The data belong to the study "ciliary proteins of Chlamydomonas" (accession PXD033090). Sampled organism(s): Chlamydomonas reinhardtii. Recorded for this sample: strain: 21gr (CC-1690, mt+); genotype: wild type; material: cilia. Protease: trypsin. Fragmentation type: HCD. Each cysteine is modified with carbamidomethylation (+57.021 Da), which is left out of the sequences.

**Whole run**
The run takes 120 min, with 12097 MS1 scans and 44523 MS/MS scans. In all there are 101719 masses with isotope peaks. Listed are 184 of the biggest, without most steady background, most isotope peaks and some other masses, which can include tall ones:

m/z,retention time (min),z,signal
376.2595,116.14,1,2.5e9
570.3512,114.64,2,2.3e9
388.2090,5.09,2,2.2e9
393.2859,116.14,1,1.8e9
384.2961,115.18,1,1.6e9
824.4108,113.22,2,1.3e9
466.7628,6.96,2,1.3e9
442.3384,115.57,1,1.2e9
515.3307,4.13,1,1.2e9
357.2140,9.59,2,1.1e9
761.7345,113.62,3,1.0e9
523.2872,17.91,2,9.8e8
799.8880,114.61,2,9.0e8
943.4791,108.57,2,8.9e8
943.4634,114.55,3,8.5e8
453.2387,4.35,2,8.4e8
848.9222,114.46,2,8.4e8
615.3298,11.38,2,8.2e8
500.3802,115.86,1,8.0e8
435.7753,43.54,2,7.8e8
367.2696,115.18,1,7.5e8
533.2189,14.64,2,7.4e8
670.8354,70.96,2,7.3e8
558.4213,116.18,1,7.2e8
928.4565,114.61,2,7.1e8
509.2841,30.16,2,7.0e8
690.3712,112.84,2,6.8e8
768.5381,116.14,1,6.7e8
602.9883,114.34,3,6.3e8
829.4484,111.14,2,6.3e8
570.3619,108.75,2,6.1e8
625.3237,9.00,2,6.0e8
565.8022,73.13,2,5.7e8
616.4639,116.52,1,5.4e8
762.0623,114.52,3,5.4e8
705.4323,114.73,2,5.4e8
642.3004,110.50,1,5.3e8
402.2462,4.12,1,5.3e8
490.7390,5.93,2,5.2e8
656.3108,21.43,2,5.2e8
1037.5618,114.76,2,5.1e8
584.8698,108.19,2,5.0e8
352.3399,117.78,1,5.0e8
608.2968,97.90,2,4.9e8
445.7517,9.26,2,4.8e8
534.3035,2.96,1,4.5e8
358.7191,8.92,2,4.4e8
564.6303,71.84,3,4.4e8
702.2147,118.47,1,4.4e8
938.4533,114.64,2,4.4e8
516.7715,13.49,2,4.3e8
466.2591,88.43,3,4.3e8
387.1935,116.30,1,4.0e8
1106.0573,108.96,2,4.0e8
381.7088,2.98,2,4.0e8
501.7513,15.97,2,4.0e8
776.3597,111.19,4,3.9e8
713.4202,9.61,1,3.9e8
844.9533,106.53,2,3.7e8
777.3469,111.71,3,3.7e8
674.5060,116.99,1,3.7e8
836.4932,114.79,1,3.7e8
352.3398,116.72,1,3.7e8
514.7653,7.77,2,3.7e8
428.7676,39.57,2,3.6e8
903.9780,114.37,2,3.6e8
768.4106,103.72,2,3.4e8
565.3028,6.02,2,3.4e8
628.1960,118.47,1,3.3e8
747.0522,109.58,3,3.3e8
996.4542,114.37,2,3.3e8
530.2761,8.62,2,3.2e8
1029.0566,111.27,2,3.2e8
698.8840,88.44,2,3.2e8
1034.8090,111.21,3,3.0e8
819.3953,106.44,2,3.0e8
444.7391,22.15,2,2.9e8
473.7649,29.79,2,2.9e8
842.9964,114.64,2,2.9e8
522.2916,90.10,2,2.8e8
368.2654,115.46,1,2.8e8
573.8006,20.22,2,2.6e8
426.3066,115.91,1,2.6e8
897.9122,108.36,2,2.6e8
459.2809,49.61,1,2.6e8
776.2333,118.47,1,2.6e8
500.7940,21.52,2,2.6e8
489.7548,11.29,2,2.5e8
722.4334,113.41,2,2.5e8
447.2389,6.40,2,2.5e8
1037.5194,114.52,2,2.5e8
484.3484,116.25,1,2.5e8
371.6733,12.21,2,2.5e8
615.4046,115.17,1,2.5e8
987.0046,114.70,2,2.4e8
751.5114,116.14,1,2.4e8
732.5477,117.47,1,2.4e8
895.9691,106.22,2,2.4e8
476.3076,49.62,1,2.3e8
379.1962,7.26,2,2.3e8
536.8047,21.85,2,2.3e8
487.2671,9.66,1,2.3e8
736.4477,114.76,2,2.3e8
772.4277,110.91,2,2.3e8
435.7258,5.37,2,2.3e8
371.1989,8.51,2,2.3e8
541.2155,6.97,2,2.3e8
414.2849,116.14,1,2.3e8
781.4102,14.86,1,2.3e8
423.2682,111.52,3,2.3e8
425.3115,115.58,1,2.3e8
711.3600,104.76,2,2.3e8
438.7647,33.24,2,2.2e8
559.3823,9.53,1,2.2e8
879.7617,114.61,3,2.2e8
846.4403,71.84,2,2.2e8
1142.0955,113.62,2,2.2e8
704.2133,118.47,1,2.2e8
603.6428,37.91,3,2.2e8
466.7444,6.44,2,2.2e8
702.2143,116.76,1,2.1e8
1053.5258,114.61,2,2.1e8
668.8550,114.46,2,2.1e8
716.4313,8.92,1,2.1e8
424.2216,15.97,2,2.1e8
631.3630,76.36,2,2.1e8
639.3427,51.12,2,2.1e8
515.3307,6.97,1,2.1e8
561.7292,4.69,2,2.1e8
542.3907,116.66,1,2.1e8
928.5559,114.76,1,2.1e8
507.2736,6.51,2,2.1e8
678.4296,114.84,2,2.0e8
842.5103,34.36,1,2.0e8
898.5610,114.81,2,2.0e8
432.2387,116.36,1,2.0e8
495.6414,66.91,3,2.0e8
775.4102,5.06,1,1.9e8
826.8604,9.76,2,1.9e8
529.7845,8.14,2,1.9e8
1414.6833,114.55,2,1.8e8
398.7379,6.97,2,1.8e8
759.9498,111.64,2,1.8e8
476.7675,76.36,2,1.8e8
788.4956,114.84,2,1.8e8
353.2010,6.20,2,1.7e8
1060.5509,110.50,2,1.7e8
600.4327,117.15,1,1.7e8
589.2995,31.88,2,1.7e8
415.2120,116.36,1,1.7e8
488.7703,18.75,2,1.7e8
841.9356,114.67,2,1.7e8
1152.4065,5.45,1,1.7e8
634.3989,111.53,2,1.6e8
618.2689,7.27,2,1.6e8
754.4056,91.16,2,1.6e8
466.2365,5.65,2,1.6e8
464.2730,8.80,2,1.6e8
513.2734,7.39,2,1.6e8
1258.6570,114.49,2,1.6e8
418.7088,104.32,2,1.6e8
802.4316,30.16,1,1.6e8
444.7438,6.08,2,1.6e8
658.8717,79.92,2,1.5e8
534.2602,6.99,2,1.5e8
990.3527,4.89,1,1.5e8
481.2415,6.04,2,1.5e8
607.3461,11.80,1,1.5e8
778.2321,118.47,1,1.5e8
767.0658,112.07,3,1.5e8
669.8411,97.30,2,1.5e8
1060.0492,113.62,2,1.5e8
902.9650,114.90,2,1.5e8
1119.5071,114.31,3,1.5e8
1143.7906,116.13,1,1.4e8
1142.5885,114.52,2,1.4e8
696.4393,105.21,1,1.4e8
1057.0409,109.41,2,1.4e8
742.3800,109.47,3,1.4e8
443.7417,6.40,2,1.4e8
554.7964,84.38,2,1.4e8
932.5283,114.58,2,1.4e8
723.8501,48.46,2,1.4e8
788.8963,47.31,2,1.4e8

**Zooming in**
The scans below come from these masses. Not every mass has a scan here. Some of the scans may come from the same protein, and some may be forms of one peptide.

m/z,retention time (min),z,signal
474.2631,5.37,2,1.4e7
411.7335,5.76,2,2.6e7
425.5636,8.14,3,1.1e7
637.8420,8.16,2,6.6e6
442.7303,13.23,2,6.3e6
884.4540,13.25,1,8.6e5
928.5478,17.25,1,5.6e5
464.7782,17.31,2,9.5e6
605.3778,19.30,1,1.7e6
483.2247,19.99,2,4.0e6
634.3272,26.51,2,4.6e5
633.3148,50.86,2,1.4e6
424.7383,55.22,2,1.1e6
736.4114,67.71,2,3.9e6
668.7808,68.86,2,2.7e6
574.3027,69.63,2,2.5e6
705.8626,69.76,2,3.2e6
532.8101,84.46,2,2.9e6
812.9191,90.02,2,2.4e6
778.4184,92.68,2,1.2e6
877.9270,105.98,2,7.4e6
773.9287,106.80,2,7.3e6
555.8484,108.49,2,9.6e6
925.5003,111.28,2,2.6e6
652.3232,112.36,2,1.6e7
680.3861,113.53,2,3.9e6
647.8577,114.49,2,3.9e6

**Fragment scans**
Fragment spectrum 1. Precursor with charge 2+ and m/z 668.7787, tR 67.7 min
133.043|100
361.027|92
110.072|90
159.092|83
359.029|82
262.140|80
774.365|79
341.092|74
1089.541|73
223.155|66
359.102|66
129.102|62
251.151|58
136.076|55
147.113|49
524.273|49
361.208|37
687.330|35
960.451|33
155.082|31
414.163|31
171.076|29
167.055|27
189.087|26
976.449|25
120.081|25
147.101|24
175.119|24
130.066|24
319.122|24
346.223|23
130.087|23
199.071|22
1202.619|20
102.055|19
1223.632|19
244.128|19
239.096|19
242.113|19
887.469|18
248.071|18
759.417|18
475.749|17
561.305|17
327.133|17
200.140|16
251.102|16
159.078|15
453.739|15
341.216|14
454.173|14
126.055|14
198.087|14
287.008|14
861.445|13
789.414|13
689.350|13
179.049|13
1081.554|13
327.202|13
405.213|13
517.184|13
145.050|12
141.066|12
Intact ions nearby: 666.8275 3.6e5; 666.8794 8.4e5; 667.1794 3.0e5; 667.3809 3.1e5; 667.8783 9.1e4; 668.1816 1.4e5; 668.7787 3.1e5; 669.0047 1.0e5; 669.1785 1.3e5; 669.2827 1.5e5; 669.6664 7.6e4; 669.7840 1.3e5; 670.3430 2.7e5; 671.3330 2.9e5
Assignment: ESCWSYYVDK
Est. probability: 0.99
Source protein: Dynein-1-alpha heavy chain, flagellar inner arm I1 complex (DHC1, Q9SMH3)
Labelled peaks:
147.113: y1
262.140: y2
361.208: y3
524.273: y4
687.330: y5
774.365: y6
960.451: y7
129.102: y1-H2O
130.087: y1-NH3
244.128: y2-H2O
199.071: b2-H2O
359.102: b3-H2O
102.055: a1
189.087: a2
414.163: internal SYY
133.043: C(cam) immonium
136.076: Y immonium
159.092: W immonium

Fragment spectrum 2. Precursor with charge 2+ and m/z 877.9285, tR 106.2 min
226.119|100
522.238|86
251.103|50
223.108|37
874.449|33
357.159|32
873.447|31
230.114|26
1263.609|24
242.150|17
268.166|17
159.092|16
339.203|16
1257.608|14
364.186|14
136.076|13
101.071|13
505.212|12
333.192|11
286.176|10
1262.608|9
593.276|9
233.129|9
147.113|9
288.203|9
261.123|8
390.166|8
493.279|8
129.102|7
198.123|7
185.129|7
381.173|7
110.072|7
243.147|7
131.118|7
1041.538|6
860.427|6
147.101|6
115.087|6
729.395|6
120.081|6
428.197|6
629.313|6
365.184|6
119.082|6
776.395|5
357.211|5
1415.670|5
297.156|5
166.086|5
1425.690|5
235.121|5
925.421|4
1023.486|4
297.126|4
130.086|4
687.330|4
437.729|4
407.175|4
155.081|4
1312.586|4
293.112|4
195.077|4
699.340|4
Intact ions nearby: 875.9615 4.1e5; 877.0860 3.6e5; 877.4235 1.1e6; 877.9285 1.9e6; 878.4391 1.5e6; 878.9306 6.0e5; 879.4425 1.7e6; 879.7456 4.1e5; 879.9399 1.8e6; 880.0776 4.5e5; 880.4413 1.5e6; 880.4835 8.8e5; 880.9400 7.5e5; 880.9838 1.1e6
Assignment: SYLQPYEPPADGAFAK with an M+1 precursor
Est. probability: 0.90
Source protein: Dynein-1-alpha heavy chain, flagellar inner arm I1 complex (DHC1, Q9SMH3)
Labelled peaks:
147.113: y1
493.279: y5
776.395: y8
873.447: y9
1262.608: y12
251.103: b2
364.186: b3
129.102: y1-H2O
130.086: y1-NH3
687.330: y13-NH3++
223.108: a2
339.203: internal LQP
390.166: internal PYE
101.071: Q immonium
120.081: F immonium
136.076: Y immonium
874.449: y9 isotope
1263.609: y12 isotope

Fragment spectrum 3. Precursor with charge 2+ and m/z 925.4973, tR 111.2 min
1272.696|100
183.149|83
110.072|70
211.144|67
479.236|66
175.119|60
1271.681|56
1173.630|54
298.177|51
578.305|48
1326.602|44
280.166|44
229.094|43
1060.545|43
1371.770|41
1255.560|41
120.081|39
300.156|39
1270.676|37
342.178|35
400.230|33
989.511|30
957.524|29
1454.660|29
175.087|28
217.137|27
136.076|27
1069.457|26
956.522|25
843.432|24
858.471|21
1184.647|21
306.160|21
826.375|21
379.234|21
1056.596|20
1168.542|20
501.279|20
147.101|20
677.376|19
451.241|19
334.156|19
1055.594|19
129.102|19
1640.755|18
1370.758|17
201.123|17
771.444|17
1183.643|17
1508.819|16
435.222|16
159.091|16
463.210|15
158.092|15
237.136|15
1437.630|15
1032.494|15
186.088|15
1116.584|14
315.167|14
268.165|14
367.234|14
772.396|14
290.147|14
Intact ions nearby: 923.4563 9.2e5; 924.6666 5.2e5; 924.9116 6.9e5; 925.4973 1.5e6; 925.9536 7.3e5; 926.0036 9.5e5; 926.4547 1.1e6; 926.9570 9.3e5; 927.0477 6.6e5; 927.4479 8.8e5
Assignment: NNLHVVLAMSPVGETLR
Est. probability: 0.90
Source protein: Dynein-1-alpha heavy chain, flagellar inner arm I1 complex (DHC1, Q9SMH3)
Labelled peaks:
175.119: y1
771.444: y7
858.471: y8
989.511: y9
1060.545: y10
1173.630: y11
1272.696: y12
1371.770: y13
1508.819: y14
229.094: b2
342.178: b3
479.236: b4
578.305: b5
677.376: b6
158.092: y1-NH3
451.241: a4
110.072: H immonium

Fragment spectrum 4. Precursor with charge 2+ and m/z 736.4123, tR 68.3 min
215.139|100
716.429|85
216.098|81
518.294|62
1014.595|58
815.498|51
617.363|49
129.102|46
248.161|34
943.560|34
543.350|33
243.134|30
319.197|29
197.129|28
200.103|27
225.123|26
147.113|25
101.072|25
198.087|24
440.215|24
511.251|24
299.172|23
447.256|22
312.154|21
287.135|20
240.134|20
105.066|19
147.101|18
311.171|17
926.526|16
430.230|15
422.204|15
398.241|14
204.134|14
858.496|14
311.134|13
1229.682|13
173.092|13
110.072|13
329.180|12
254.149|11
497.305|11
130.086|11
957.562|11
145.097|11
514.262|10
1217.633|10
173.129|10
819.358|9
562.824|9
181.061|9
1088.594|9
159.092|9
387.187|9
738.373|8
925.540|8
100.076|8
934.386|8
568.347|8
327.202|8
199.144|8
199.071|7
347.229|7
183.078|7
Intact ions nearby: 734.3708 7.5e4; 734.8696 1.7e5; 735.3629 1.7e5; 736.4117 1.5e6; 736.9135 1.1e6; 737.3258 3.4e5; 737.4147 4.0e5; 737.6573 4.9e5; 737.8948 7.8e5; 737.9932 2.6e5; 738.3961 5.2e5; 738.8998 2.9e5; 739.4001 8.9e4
Assignment: ELSQAQVVVAQATK
Est. probability: 0.99
Source protein: Dynein-1-alpha heavy chain, flagellar inner arm I1 complex (DHC1, Q9SMH3)
Labelled peaks:
147.113: y1
248.161: y2
319.197: y3
447.256: y4
518.294: y5
617.363: y6
716.429: y7
815.498: y8
943.560: y9
1014.595: y10
1229.682: y12
243.134: b2
129.102: y1-H2O
130.086: y1-NH3
430.230: y4-NH3
925.540: y9-H2O
926.526: y9-NH3
562.824: y11-H2O++
225.123: b2-H2O
312.154: b3-H2O
440.215: b4-H2O
511.251: b5-H2O
738.373: b7-H2O
215.139: a2
145.097: internal AT-CO
173.092: internal AT
198.087: internal SQ-H2O
199.144: internal VV
200.103: internal QA
216.098: internal SQ
287.135: internal SQA
299.172: internal AQV
311.171: internal LSQ-H2O
327.202: internal QVV
329.180: internal LSQ
398.241: internal AQVV
101.072: Q immonium

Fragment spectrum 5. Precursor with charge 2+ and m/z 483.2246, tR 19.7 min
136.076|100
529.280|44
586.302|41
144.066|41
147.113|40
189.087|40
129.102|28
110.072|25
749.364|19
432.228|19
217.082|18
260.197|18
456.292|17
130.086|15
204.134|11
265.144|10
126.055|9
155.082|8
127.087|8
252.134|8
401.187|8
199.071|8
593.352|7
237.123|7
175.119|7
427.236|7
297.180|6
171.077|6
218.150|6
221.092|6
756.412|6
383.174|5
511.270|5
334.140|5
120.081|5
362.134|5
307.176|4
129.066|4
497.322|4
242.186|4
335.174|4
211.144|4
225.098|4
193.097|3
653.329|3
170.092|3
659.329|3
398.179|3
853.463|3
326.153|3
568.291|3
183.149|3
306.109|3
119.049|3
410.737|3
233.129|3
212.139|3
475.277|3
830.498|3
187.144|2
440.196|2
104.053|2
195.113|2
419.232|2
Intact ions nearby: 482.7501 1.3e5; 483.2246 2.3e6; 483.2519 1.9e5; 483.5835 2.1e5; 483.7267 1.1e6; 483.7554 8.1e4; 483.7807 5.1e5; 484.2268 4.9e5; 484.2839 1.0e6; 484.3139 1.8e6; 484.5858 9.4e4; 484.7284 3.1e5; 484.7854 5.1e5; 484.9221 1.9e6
Assignment: DTYGPPMGK
Est. probability: 0.99
Source protein: Dynein-1-alpha heavy chain, flagellar inner arm I1 complex (DHC1, Q9SMH3)
Labelled peaks:
147.113: y1
204.134: y2
335.174: y3
432.228: y4
529.280: y5
265.144: y5++
586.302: y6
749.364: y7
217.082: b2
129.102: y1-H2O
130.086: y1-NH3
199.071: b2-H2O
362.134: b3-H2O
189.087: a2
127.087: internal GP-CO
155.082: internal GP
193.097: internal YG-CO
195.113: internal PP
221.092: internal YG
252.134: internal GPP
326.153: internal PPM
383.174: internal GPPM
104.053: M immonium
136.076: Y immonium

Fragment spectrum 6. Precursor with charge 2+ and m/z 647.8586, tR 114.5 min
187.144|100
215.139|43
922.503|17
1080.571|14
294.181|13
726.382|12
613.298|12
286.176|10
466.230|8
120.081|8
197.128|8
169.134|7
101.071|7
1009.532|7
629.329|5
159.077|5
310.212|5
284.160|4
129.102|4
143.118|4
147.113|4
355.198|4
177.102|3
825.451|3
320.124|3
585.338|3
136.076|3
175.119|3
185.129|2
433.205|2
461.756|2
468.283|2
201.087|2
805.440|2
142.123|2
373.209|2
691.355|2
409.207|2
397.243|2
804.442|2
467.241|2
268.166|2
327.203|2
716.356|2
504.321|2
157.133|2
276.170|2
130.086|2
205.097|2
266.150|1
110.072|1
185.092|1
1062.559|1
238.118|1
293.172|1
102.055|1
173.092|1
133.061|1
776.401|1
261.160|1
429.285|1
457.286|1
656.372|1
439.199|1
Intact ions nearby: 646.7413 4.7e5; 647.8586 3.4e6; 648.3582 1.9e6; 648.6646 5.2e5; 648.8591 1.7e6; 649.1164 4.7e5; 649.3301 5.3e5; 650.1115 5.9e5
Assignment: TLASPVLFGDFK
Est. probability: 0.99
Source protein: Dynein-1-alpha heavy chain, flagellar inner arm I1 complex (DHC1, Q9SMH3)
Labelled peaks:
147.113: y1
294.181: y2
409.207: y3
466.230: y4
613.298: y5
726.382: y6
825.451: y7
922.503: y8
461.756: y8++
1009.532: y9
1080.571: y10
215.139: b2
286.176: b3
373.209: b4
129.102: y1-H2O
130.086: y1-NH3
276.170: y2-H2O
1062.559: y10-H2O
197.128: b2-H2O
268.166: b3-H2O
355.198: b4-H2O
187.144: a2
157.133: internal LA-CO
159.077: internal AS
177.102: internal FG-CO
185.092: internal SP
185.129: internal LA
205.097: internal FG
261.160: internal LF
266.150: internal SPV-H2O
284.160: internal SPV
310.212: internal PVL
320.124: internal FGD
397.243: internal SPVL
433.205: internal LFGD
629.329: internal PVLFGD
120.081: F immonium

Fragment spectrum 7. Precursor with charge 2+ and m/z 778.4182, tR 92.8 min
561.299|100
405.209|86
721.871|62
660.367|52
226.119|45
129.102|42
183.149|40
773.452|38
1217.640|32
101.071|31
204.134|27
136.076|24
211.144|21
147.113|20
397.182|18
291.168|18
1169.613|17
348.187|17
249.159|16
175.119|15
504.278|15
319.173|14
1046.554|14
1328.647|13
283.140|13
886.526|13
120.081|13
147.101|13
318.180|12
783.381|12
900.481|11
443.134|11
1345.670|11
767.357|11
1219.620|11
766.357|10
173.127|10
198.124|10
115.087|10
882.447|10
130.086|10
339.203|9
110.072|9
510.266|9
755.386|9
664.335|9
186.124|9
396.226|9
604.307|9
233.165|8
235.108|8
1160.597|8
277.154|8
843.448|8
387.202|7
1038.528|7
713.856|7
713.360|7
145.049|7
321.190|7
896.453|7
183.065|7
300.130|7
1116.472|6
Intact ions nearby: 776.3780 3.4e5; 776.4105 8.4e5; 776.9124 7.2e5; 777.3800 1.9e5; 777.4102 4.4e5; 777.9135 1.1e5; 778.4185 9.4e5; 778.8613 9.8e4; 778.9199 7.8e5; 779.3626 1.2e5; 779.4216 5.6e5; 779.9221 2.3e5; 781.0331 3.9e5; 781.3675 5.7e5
Assignment: LPQGNCLLVGVGGSGK
Est. probability: 0.99
Source protein: Dynein-1-alpha heavy chain, flagellar inner arm I1 complex (DHC1, Q9SMH3)
Labelled peaks:
147.113: y1
204.134: y2
291.168: y3
348.187: y4
405.209: y5
504.278: y6
561.299: y7
660.367: y8
773.452: y9
1217.640: y13
721.871: y15++
211.144: b2
339.203: b3
396.226: b4
510.266: b5
783.381: b7
129.102: y1-H2O
130.086: y1-NH3
186.124: y2-H2O
387.202: y5-H2O
713.360: y15-NH3++
321.190: b3-H2O
766.357: b7-NH3
183.149: a2
755.386: a7
198.124: internal PQ-CO
226.119: internal PQ
283.140: internal PQG
300.130: internal QGN
397.182: internal PQGN
101.071: Q immonium
713.856: y15-NH3++ isotope

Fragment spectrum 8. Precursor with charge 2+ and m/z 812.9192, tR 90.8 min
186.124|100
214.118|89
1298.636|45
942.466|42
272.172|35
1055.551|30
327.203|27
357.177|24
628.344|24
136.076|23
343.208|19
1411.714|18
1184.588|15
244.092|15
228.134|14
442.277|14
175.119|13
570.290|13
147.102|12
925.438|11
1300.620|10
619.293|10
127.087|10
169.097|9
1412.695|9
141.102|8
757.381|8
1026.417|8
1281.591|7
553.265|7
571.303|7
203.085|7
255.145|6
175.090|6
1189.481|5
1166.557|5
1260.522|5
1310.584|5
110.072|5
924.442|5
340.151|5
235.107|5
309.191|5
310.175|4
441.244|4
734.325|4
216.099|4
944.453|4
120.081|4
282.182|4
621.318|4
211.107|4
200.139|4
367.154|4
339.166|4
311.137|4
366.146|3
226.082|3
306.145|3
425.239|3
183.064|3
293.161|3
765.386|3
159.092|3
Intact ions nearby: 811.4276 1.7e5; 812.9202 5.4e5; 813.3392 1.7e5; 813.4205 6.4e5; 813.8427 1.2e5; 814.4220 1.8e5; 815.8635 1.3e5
Assignment: NVINELQGEGEVAPR
Est. probability: 0.99
Source protein: Dynein-1-alpha heavy chain, flagellar inner arm I1 complex (DHC1, Q9SMH3)
Labelled peaks:
175.119: y1
272.172: y2
343.208: y3
442.277: y4
628.344: y6
757.381: y7
942.466: y9
1055.551: y10
1184.588: y11
1298.636: y12
1411.714: y13
214.118: b2
327.203: b3
441.244: b4
570.290: b5
255.145: y2-NH3
924.442: y9-H2O
925.438: y9-NH3
1281.591: y12-NH3
309.191: b3-H2O
310.175: b3-NH3
553.265: b5-NH3
186.124: a2
141.102: internal AP-CO
169.097: internal AP
200.139: internal IN-CO
216.099: internal NE-CO
226.082: internal NE-H2O
228.134: internal IN
244.092: internal NE
339.166: internal INE-H2O
357.177: internal INE

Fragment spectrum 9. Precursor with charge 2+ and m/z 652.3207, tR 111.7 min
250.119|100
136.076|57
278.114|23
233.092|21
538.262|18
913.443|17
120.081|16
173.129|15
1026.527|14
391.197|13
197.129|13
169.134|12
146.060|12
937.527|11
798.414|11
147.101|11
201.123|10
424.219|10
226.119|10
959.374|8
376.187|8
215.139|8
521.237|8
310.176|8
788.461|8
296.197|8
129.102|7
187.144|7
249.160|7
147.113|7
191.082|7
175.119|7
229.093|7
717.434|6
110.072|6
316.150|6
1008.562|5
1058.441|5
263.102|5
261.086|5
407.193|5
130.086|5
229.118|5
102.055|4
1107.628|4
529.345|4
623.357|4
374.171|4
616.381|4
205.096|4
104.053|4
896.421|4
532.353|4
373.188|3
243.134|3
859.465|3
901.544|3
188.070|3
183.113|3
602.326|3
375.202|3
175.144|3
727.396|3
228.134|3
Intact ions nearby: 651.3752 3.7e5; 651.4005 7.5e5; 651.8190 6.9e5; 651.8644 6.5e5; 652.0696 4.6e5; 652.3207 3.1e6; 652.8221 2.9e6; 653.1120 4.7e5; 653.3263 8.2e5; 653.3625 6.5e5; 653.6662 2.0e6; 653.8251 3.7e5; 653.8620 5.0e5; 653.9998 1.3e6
Assignment: NYLDFINNYK
Est. probability: 0.99
Source protein: Dynein-1-alpha heavy chain, flagellar inner arm I1 complex (DHC1, Q9SMH3)
Labelled peaks:
147.113: y1
310.176: y2
424.219: y3
538.262: y4
798.414: y6
913.443: y7
1026.527: y8
278.114: b2
391.197: b3
129.102: y1-H2O
130.086: y1-NH3
407.193: y3-NH3
521.237: y4-NH3
896.421: y7-NH3
261.086: b2-NH3
373.188: b3-H2O
374.171: b3-NH3
250.119: a2
201.123: internal LD-CO
228.134: internal IN
229.093: internal NN
229.118: internal LD
263.102: internal DF
375.202: internal FIN
376.187: internal LDF
120.081: F immonium
136.076: Y immonium

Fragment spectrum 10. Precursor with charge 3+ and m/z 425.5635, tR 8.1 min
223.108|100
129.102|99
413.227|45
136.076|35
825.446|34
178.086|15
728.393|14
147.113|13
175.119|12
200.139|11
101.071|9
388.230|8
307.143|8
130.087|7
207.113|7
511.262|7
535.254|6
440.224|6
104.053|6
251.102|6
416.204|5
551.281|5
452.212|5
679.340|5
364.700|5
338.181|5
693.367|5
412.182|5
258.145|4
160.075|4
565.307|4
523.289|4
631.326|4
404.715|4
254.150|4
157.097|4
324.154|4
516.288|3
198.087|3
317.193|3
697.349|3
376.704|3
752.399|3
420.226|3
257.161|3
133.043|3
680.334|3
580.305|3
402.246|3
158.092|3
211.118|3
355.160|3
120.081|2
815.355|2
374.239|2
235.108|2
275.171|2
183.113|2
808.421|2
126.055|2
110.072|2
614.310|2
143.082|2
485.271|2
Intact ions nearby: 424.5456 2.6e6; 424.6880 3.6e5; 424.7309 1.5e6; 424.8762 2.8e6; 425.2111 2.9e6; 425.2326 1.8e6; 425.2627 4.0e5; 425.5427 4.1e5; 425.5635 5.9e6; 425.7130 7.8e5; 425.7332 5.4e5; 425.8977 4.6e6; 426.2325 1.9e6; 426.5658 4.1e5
Assignment: SYAKPPEQVQK
Est. probability: 0.99
Source protein: Dynein-1-alpha heavy chain, flagellar inner arm I1 complex (DHC1, Q9SMH3)
Labelled peaks:
147.113: y1
275.171: y2
374.239: y3
728.393: y6
364.700: y6++
825.446: y7
413.227: y7++
251.102: b2
129.102: y1-H2O
130.087: y1-NH3
257.161: y2-H2O
258.145: y2-NH3
485.271: y4-NH3
614.310: y5-NH3
808.421: y7-NH3
404.715: y7-NH3++
223.108: a2
200.139: internal AK
207.113: internal YA-CO
235.108: internal YA
324.154: internal PPE
355.160: internal PEQ
452.212: internal PPEQ
551.281: internal PPEQV
679.340: internal PPEQVQ
101.071: Q immonium
136.076: Y immonium
Looks chimeric with: ARPDAMDGAAAAR (3+, m/z 424.88): y1 175.119, y3 317.193, y4 388.230, b4 440.224, b5 511.262, y6 516.288

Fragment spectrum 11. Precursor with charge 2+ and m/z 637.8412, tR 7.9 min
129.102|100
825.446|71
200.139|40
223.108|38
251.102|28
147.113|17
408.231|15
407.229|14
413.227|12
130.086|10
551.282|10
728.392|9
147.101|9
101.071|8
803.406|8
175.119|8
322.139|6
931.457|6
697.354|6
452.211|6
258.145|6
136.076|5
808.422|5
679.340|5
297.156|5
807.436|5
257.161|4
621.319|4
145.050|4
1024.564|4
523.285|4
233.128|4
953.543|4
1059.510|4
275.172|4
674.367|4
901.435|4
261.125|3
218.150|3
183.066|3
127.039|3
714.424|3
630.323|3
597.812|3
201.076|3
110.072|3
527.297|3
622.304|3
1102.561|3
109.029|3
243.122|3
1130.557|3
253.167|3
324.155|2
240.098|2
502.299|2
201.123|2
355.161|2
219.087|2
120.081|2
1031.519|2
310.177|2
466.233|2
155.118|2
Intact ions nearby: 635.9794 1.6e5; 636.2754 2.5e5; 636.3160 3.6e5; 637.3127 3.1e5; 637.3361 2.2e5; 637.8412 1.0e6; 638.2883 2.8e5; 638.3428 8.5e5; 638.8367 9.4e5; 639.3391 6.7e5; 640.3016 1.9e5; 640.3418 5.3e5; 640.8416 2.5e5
The same neutral mass as scan 10, in a different charge state and at about the same time. Recurring here: that scan's b2, y1, y2, y6, y7 and y7++.
Assignment: SYAKPPEQVQK
Est. probability: 0.99
Source protein: Dynein-1-alpha heavy chain, flagellar inner arm I1 complex (DHC1, Q9SMH3)
Labelled peaks:
147.113: y1
275.172: y2
502.299: y4
728.392: y6
825.446: y7
413.227: y7++
953.543: y8
251.102: b2
322.139: b3
901.435: b8
129.102: y1-H2O
130.086: y1-NH3
257.161: y2-H2O
258.145: y2-NH3
807.436: y7-H2O
808.422: y7-NH3
223.108: a2
200.139: internal AK
324.155: internal PPE
355.161: internal PEQ
452.211: internal PPEQ
551.282: internal PPEQV
679.340: internal PPEQVQ
101.071: Q immonium
136.076: Y immonium

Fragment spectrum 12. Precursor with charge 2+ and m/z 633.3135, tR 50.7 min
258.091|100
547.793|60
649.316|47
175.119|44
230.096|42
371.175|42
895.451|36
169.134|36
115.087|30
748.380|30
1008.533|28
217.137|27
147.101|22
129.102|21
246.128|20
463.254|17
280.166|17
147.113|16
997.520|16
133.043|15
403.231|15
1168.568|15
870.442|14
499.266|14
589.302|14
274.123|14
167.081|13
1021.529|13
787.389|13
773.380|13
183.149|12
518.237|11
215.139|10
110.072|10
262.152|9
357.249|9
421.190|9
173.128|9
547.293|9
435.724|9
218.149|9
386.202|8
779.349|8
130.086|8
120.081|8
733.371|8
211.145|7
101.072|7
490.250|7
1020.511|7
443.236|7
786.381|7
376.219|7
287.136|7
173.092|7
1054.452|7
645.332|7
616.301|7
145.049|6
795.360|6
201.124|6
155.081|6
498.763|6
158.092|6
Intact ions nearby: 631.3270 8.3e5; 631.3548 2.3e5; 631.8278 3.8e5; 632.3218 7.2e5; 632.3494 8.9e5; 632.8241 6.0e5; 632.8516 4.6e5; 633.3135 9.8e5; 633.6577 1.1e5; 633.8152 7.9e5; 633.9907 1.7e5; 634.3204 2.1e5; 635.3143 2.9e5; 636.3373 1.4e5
Assignment: PCLFVGESGTAK
Est. probability: 0.99
Source protein: Dynein-1-alpha heavy chain, flagellar inner arm I1 complex (DHC1, Q9SMH3)
Labelled peaks:
147.113: y1
218.149: y2
376.219: y4
463.254: y5
649.316: y7
748.380: y8
895.451: y9
1008.533: y10
1168.568: y11
258.091: b2
371.175: b3
129.102: y1-H2O
130.086: y1-NH3
201.124: y2-NH3
230.096: a2
421.190: internal CLF
120.081: F immonium
133.043: C(cam) immonium

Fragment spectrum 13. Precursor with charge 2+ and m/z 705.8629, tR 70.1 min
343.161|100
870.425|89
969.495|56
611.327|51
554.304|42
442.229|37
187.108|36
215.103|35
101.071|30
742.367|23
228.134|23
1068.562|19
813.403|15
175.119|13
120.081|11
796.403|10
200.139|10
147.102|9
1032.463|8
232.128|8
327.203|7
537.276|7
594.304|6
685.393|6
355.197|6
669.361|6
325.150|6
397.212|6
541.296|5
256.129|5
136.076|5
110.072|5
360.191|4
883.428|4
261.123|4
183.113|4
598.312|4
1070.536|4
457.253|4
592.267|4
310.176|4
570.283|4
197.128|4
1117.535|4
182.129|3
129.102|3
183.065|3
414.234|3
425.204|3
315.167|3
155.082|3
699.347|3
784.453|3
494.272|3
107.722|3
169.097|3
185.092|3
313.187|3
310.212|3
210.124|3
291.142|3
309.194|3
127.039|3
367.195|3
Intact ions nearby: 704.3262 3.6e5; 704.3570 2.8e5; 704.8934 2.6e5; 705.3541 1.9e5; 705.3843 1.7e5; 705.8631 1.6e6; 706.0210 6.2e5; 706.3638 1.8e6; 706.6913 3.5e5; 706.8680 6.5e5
Assignment: DVQVVGAMGPPGGAR
Est. probability: 0.99
Source protein: Dynein-1-alpha heavy chain, flagellar inner arm I1 complex (DHC1, Q9SMH3)
Labelled peaks:
175.119: y1
457.253: y5
554.304: y6
611.327: y7
742.367: y8
813.403: y9
870.425: y10
969.495: y11
1068.562: y12
215.103: b2
343.161: b3
442.229: b4
541.296: b5
669.361: b7
537.276: y6-NH3
594.304: y7-NH3
325.150: b3-H2O
425.204: b4-NH3
187.108: a2
315.167: a3
414.234: a4
155.082: internal GP
200.139: internal VQ-CO
228.134: internal VQ
327.203: internal VQV
101.071: Q immonium

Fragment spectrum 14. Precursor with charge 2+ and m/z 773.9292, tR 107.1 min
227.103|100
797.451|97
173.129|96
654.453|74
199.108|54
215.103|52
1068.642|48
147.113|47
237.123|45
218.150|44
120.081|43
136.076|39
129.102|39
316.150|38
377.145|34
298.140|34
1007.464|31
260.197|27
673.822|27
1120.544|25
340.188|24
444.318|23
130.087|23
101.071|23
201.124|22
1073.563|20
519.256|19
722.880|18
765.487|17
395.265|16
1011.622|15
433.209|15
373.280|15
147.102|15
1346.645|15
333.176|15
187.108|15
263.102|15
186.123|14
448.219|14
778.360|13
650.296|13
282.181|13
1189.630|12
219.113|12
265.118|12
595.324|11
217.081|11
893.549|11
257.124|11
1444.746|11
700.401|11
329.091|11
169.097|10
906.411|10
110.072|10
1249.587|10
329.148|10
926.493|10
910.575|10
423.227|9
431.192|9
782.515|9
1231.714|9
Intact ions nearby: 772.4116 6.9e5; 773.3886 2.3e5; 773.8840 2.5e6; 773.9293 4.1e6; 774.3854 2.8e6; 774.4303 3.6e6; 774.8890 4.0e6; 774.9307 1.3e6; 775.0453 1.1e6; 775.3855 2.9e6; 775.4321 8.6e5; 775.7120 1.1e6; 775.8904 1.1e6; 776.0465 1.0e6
Assignment: VDTYGTQQPIALLK
Est. probability: 0.99
Source protein: Dynein-1-alpha heavy chain, flagellar inner arm I1 complex (DHC1, Q9SMH3)
Labelled peaks:
147.113: y1
260.197: y2
373.280: y3
444.318: y4
654.453: y6
782.515: y7
910.575: y8
1011.622: y9
1068.642: y10
1231.714: y11
215.103: b2
316.150: b3
129.102: y1-H2O
130.087: y1-NH3
765.487: y7-NH3
893.549: y8-NH3
298.140: b3-H2O
187.108: a2
282.181: internal PIA
395.265: internal PIAL
101.071: Q immonium
136.076: Y immonium
Looks chimeric with: FDNVFEPPAGSGLAK (2+, m/z 774.89): y2 218.150, b2 263.102, b3 377.145, y8 700.401, y9 797.451, y10 926.493, y11 1073.563

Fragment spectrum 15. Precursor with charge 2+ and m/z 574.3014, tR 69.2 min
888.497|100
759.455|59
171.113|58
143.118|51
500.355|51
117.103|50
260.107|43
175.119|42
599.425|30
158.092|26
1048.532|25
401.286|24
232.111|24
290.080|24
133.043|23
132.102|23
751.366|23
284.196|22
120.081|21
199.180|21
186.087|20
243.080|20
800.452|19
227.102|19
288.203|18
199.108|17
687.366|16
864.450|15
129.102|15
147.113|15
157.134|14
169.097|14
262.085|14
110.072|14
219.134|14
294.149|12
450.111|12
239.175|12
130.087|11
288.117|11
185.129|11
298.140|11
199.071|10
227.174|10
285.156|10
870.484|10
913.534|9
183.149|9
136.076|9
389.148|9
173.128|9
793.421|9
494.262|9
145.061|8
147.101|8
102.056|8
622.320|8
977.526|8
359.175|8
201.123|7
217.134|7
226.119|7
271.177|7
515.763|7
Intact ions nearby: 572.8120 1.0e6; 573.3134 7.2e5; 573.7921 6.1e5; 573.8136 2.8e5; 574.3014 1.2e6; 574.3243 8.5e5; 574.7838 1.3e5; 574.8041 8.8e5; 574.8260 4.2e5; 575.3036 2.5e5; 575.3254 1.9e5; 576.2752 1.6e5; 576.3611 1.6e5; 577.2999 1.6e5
Assignment: VCECVVILR
Est. probability: 0.99
Source protein: Dynein-1-alpha heavy chain, flagellar inner arm I1 complex (DHC1, Q9SMH3)
Labelled peaks:
175.119: y1
288.203: y2
401.286: y3
500.355: y4
599.425: y5
759.455: y6
888.497: y7
1048.532: y8
260.107: b2
389.148: b3
158.092: y1-NH3
271.177: y2-NH3
870.484: y7-H2O
515.763: y8-H2O++
232.111: a2
359.175: internal CVV
450.111: internal CEC
102.056: E immonium
133.043: C(cam) immonium
Looks chimeric with: VALLEQSLM[Oxidation]K (2+, m/z 574.33): y1 147.113, b2 171.113, b3 284.196, y2 294.149, y4 494.262, y5 622.320, y6 751.366, y7 864.450

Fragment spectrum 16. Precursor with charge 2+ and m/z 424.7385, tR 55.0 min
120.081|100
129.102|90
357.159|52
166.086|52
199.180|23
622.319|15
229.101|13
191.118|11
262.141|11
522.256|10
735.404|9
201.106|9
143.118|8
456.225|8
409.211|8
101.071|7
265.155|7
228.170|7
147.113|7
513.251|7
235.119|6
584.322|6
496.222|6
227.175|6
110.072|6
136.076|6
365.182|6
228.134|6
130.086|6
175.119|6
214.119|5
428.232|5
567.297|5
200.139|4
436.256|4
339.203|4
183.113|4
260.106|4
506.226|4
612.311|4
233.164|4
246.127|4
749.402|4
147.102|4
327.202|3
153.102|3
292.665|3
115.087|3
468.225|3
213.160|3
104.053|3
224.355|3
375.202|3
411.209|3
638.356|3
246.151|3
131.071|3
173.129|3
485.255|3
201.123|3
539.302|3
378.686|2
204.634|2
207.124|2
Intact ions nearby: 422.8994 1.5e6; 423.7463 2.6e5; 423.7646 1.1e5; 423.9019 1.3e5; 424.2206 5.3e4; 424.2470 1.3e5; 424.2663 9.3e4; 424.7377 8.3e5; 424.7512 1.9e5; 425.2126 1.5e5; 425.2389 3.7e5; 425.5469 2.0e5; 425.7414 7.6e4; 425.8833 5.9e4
Assignment: none found

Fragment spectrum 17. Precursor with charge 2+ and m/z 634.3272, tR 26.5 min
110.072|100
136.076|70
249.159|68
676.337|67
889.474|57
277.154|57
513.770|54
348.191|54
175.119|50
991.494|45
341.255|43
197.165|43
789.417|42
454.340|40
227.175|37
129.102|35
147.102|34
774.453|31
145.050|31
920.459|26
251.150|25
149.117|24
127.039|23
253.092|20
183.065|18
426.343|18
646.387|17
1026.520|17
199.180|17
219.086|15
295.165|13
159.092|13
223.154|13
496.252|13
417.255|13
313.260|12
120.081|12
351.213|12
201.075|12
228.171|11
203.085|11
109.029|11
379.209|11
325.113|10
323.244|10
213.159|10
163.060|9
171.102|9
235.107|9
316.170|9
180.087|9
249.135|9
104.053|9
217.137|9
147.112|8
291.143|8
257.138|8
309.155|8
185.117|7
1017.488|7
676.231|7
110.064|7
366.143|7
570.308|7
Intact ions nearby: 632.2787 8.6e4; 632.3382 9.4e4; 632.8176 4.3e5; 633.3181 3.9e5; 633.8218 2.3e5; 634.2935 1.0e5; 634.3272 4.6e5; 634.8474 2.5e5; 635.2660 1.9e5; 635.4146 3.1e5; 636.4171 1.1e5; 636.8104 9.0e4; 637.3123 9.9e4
Assignment: LYAMLGSDNKR
Est. probability: 0.99
Source protein: Dynein-1-alpha heavy chain, flagellar inner arm I1 complex (DHC1, Q9SMH3)
Labelled peaks:
175.119: y1
417.255: y3
676.337: y6
789.417: y7
920.459: y8
991.494: y9
496.252: y9++
277.154: b2
348.191: b3
249.159: a2
316.170: internal AML
104.053: M immonium
136.076: Y immonium

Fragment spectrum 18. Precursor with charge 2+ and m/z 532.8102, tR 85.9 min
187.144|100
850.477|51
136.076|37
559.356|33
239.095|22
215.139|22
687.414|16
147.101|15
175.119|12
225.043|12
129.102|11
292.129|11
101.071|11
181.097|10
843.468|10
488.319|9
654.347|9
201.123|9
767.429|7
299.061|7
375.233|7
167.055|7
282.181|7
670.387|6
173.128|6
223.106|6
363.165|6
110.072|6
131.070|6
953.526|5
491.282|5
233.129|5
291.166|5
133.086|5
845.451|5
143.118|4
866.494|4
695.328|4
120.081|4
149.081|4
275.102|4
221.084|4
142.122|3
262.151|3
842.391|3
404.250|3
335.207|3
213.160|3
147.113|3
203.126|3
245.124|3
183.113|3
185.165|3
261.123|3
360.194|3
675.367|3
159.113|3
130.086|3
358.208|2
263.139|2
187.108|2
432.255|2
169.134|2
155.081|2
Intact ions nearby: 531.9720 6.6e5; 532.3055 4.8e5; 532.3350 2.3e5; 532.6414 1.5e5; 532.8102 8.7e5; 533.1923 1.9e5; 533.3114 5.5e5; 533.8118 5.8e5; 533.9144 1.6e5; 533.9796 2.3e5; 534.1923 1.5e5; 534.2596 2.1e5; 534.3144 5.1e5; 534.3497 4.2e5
Assignment: TIYQAILSR
Est. probability: 0.99
Source protein: Dynein-1-alpha heavy chain, flagellar inner arm I1 complex (DHC1, Q9SMH3)
Labelled peaks:
175.119: y1
262.151: y2
375.233: y3
488.319: y4
559.356: y5
687.414: y6
850.477: y7
215.139: b2
245.124: y2-NH3
358.208: y3-NH3
670.387: y6-NH3
335.207: y6-H2O++
360.194: b3-H2O
187.144: a2
173.128: internal LS-CO
183.113: internal LS-H2O
201.123: internal LS
292.129: internal YQ
363.165: internal YQA
101.071: Q immonium
136.076: Y immonium

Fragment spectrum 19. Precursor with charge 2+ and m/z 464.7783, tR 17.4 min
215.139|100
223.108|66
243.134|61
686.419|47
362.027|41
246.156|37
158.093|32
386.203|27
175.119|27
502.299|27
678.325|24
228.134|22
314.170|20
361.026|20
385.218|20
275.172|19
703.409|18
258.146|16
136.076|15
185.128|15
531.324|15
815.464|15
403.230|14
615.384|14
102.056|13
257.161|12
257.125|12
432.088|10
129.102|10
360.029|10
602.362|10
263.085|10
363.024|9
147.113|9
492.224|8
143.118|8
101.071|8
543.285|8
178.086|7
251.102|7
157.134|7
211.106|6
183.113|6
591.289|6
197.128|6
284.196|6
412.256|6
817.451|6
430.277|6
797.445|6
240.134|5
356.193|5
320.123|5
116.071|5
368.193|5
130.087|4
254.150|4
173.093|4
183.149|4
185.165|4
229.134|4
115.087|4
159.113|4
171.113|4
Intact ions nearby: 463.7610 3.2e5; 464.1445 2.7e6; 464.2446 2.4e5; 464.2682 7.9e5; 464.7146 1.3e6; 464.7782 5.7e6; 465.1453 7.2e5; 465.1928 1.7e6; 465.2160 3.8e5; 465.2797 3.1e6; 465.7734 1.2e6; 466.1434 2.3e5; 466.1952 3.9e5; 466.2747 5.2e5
Assignment: LEALVQQK
Est. probability: 0.99
Source protein: Dynein-1-alpha heavy chain, flagellar inner arm I1 complex (DHC1, Q9SMH3)
Labelled peaks:
147.113: y1
275.172: y2
403.230: y3
502.299: y4
615.384: y5
686.419: y6
815.464: y7
243.134: b2
314.170: b3
129.102: y1-H2O
130.087: y1-NH3
257.161: y2-H2O
258.146: y2-NH3
385.218: y3-H2O
386.203: y3-NH3
797.445: y7-H2O
215.139: a2
284.196: internal ALV
356.193: internal VQQ
412.256: internal ALVQ
101.071: Q immonium
102.056: E immonium
Looks chimeric with: LNTATAALR (2+, m/z 465.77): y1 175.119, b2 228.134, y4 430.277, y5 531.324, y6 602.362, y7 703.409, y8 817.451

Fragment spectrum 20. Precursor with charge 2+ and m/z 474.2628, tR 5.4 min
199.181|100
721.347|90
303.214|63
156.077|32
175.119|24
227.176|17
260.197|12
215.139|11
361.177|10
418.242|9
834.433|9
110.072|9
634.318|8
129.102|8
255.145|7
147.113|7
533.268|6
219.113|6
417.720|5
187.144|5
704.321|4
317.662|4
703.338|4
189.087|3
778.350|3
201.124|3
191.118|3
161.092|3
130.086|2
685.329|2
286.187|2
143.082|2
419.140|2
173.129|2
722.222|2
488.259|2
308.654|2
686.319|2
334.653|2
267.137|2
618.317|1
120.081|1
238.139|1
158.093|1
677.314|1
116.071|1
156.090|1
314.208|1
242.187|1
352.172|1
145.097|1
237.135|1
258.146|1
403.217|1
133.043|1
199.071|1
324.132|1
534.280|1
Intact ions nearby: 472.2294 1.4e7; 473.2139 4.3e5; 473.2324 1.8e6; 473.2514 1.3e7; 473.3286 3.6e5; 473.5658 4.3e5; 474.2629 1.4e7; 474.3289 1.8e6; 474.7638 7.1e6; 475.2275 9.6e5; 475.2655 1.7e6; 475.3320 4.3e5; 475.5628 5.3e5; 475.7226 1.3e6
Assignment: LISTDDKR
Est. probability: 0.99
Source protein: Dynein-1-alpha heavy chain, flagellar inner arm I1 complex (DHC1, Q9SMH3)
Labelled peaks:
175.119: y1
303.214: y2
418.242: y3
533.268: y4
267.137: y4++
634.318: y5
317.662: y5++
721.347: y6
361.177: y6++
834.433: y7
417.720: y7++
227.176: b2
314.208: b3
158.093: y1-NH3
286.187: y2-NH3
308.654: y5-H2O++
703.338: y6-H2O
704.321: y6-NH3
352.172: y6-H2O++
199.181: a2
161.092: internal ST-CO
173.129: internal IS-CO
189.087: internal ST
201.124: internal IS
419.140: internal STDD

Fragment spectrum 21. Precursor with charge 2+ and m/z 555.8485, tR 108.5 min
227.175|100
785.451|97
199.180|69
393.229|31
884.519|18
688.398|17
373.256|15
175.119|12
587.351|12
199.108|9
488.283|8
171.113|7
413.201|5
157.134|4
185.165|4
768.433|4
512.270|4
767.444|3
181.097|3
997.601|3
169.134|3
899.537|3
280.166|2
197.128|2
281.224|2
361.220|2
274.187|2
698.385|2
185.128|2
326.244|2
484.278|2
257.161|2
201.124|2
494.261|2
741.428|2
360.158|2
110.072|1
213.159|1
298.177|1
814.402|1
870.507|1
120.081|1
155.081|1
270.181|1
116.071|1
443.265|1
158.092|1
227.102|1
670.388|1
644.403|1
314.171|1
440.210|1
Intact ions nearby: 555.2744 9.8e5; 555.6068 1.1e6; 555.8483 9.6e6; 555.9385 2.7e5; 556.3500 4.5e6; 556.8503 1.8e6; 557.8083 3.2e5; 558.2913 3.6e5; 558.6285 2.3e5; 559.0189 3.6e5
Assignment: ILVPTVDVVR
Est. probability: 0.99
Source protein: Dynein-1-alpha heavy chain, flagellar inner arm I1 complex (DHC1, Q9SMH3)
Labelled peaks:
175.119: y1
274.187: y2
373.256: y3
488.283: y4
587.351: y5
688.398: y6
785.451: y7
393.229: y7++
884.519: y8
997.601: y9
227.175: b2
326.244: b3
158.092: y1-NH3
257.161: y2-NH3
670.388: y6-H2O
767.444: y7-H2O
199.180: a2
169.134: internal VP-CO
171.113: internal PT-CO
181.097: internal PT-H2O
185.165: internal LV-CO
197.128: internal VP
199.108: internal PT
201.124: internal TV
213.159: internal LV
280.166: internal VPT-H2O
298.177: internal VPT
314.171: internal VDV
413.201: internal PTVD
512.270: internal PTVDV

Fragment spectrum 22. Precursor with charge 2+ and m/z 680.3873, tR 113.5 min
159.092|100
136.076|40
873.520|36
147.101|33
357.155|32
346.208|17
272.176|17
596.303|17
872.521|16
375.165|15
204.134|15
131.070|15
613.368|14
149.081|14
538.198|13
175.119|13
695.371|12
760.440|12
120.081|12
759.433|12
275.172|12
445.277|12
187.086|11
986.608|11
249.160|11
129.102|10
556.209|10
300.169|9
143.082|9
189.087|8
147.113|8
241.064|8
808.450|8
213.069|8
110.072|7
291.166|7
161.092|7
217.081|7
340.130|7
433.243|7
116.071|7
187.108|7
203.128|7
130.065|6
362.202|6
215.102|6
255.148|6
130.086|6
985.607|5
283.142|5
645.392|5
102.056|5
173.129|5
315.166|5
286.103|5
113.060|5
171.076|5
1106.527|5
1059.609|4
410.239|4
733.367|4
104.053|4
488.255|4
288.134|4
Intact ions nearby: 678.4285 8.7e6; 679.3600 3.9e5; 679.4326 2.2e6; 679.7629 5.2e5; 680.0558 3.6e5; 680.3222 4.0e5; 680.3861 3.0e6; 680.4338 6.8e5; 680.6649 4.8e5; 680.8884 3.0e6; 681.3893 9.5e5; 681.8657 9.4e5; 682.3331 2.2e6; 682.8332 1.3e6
Assignment: STWLLNTVVAAGK
Est. probability: 0.99
Source protein: Dynein-1-alpha heavy chain, flagellar inner arm I1 complex (DHC1, Q9SMH3)
Labelled peaks:
147.113: y1
204.134: y2
275.172: y3
346.208: y4
445.277: y5
645.392: y7
759.433: y8
872.521: y9
985.607: y10
189.087: b2
375.165: b3
488.255: b4
129.102: y1-H2O
130.086: y1-NH3
187.108: y2-NH3
171.076: b2-H2O
357.155: b3-H2O
161.092: a2
315.166: internal NTV
159.092: W immonium

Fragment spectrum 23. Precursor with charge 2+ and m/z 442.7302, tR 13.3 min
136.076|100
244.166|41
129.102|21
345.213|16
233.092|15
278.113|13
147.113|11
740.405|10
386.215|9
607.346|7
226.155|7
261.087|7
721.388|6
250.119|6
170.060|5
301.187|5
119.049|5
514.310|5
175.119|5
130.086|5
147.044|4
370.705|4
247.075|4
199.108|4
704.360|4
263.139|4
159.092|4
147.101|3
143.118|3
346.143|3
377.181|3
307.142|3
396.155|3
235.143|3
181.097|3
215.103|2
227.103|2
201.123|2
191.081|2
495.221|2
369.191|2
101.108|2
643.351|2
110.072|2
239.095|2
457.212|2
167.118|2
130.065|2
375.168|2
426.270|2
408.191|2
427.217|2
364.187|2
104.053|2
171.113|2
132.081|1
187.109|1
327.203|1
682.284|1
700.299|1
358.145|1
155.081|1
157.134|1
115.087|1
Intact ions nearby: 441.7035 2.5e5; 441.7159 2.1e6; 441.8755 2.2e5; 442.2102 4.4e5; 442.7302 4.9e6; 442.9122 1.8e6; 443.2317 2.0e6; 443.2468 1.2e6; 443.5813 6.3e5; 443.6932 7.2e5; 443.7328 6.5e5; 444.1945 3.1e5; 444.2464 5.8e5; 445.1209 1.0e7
Assignment: YNYVTPK
Est. probability: 0.99
Source protein: Dynein-1-alpha heavy chain, flagellar inner arm I1 complex (DHC1, Q9SMH3)
Labelled peaks:
147.113: y1
244.166: y2
345.213: y3
607.346: y5
721.388: y6
278.113: b2
129.102: y1-H2O
130.086: y1-NH3
226.155: y2-H2O
327.203: y3-H2O
426.270: y4-H2O
704.360: y6-NH3
261.087: b2-NH3
250.119: a2
171.113: internal TP-CO
181.097: internal TP-H2O
199.108: internal TP
201.123: internal VT
235.143: internal YV-CO
263.139: internal YV
364.187: internal YVT
377.181: internal NYV
101.108: K immonium
136.076: Y immonium
Looks chimeric with: KMDVLPEKPNR (3+, m/z 442.91): y1 175.119, b3 375.168, y3 386.215, y4 514.310, y5 643.351, y6 740.405

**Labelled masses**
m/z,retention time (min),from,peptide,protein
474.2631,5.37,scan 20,LISTDDKR,DHC1
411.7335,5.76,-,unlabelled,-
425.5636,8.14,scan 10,SYAKPPEQVQK,DHC1
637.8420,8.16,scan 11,SYAKPPEQVQK,DHC1
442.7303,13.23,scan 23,YNYVTPK,DHC1
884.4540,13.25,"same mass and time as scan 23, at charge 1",YNYVTPK,DHC1
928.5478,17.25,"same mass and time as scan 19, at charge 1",LEALVQQK,DHC1
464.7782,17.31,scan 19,LEALVQQK,DHC1
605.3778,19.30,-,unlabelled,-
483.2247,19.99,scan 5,DTYGPPMGK,DHC1
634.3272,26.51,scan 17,LYAMLGSDNKR,DHC1
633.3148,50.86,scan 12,PCLFVGESGTAK,DHC1
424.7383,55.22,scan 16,unlabelled,-
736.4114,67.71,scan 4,ELSQAQVVVAQATK,DHC1
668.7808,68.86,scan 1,ESCWSYYVDK,DHC1
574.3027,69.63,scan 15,VCECVVILR,DHC1
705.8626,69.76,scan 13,DVQVVGAMGPPGGAR,DHC1
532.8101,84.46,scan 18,TIYQAILSR,DHC1
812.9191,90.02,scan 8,NVINELQGEGEVAPR,DHC1
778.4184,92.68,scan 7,LPQGNCLLVGVGGSGK,DHC1
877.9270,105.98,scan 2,SYLQPYEPPADGAFAK with an M+1 precursor,DHC1
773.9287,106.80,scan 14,VDTYGTQQPIALLK,DHC1
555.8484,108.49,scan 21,ILVPTVDVVR,DHC1
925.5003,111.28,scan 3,NNLHVVLAMSPVGETLR,DHC1
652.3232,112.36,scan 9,NYLDFINNYK,DHC1
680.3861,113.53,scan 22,STWLLNTVVAAGK,DHC1
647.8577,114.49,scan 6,TLASPVLFGDFK,DHC1

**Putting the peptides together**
- Scans 1, 2, 3, 4, 5, 6, 7, 8, 9, 10, 11, 12, 13, 14, 15, 17, 18, 19, 20, 21, 22 and 23: 21 peptides of Dynein-1-alpha heavy chain, flagellar inner arm I1 complex (DHC1, Q9SMH3). These scans cover residues 2544-2594, 2640-2648, 2662-2675, 2697-2711, 2737-2745, 2831-2838, 2844-2851, 2859-2885, 2936-2951, 2987-2997, 3055-3064, 3067-3083, 3155-3171, 3208-3221 and 3296-3315 of its 4625 residues.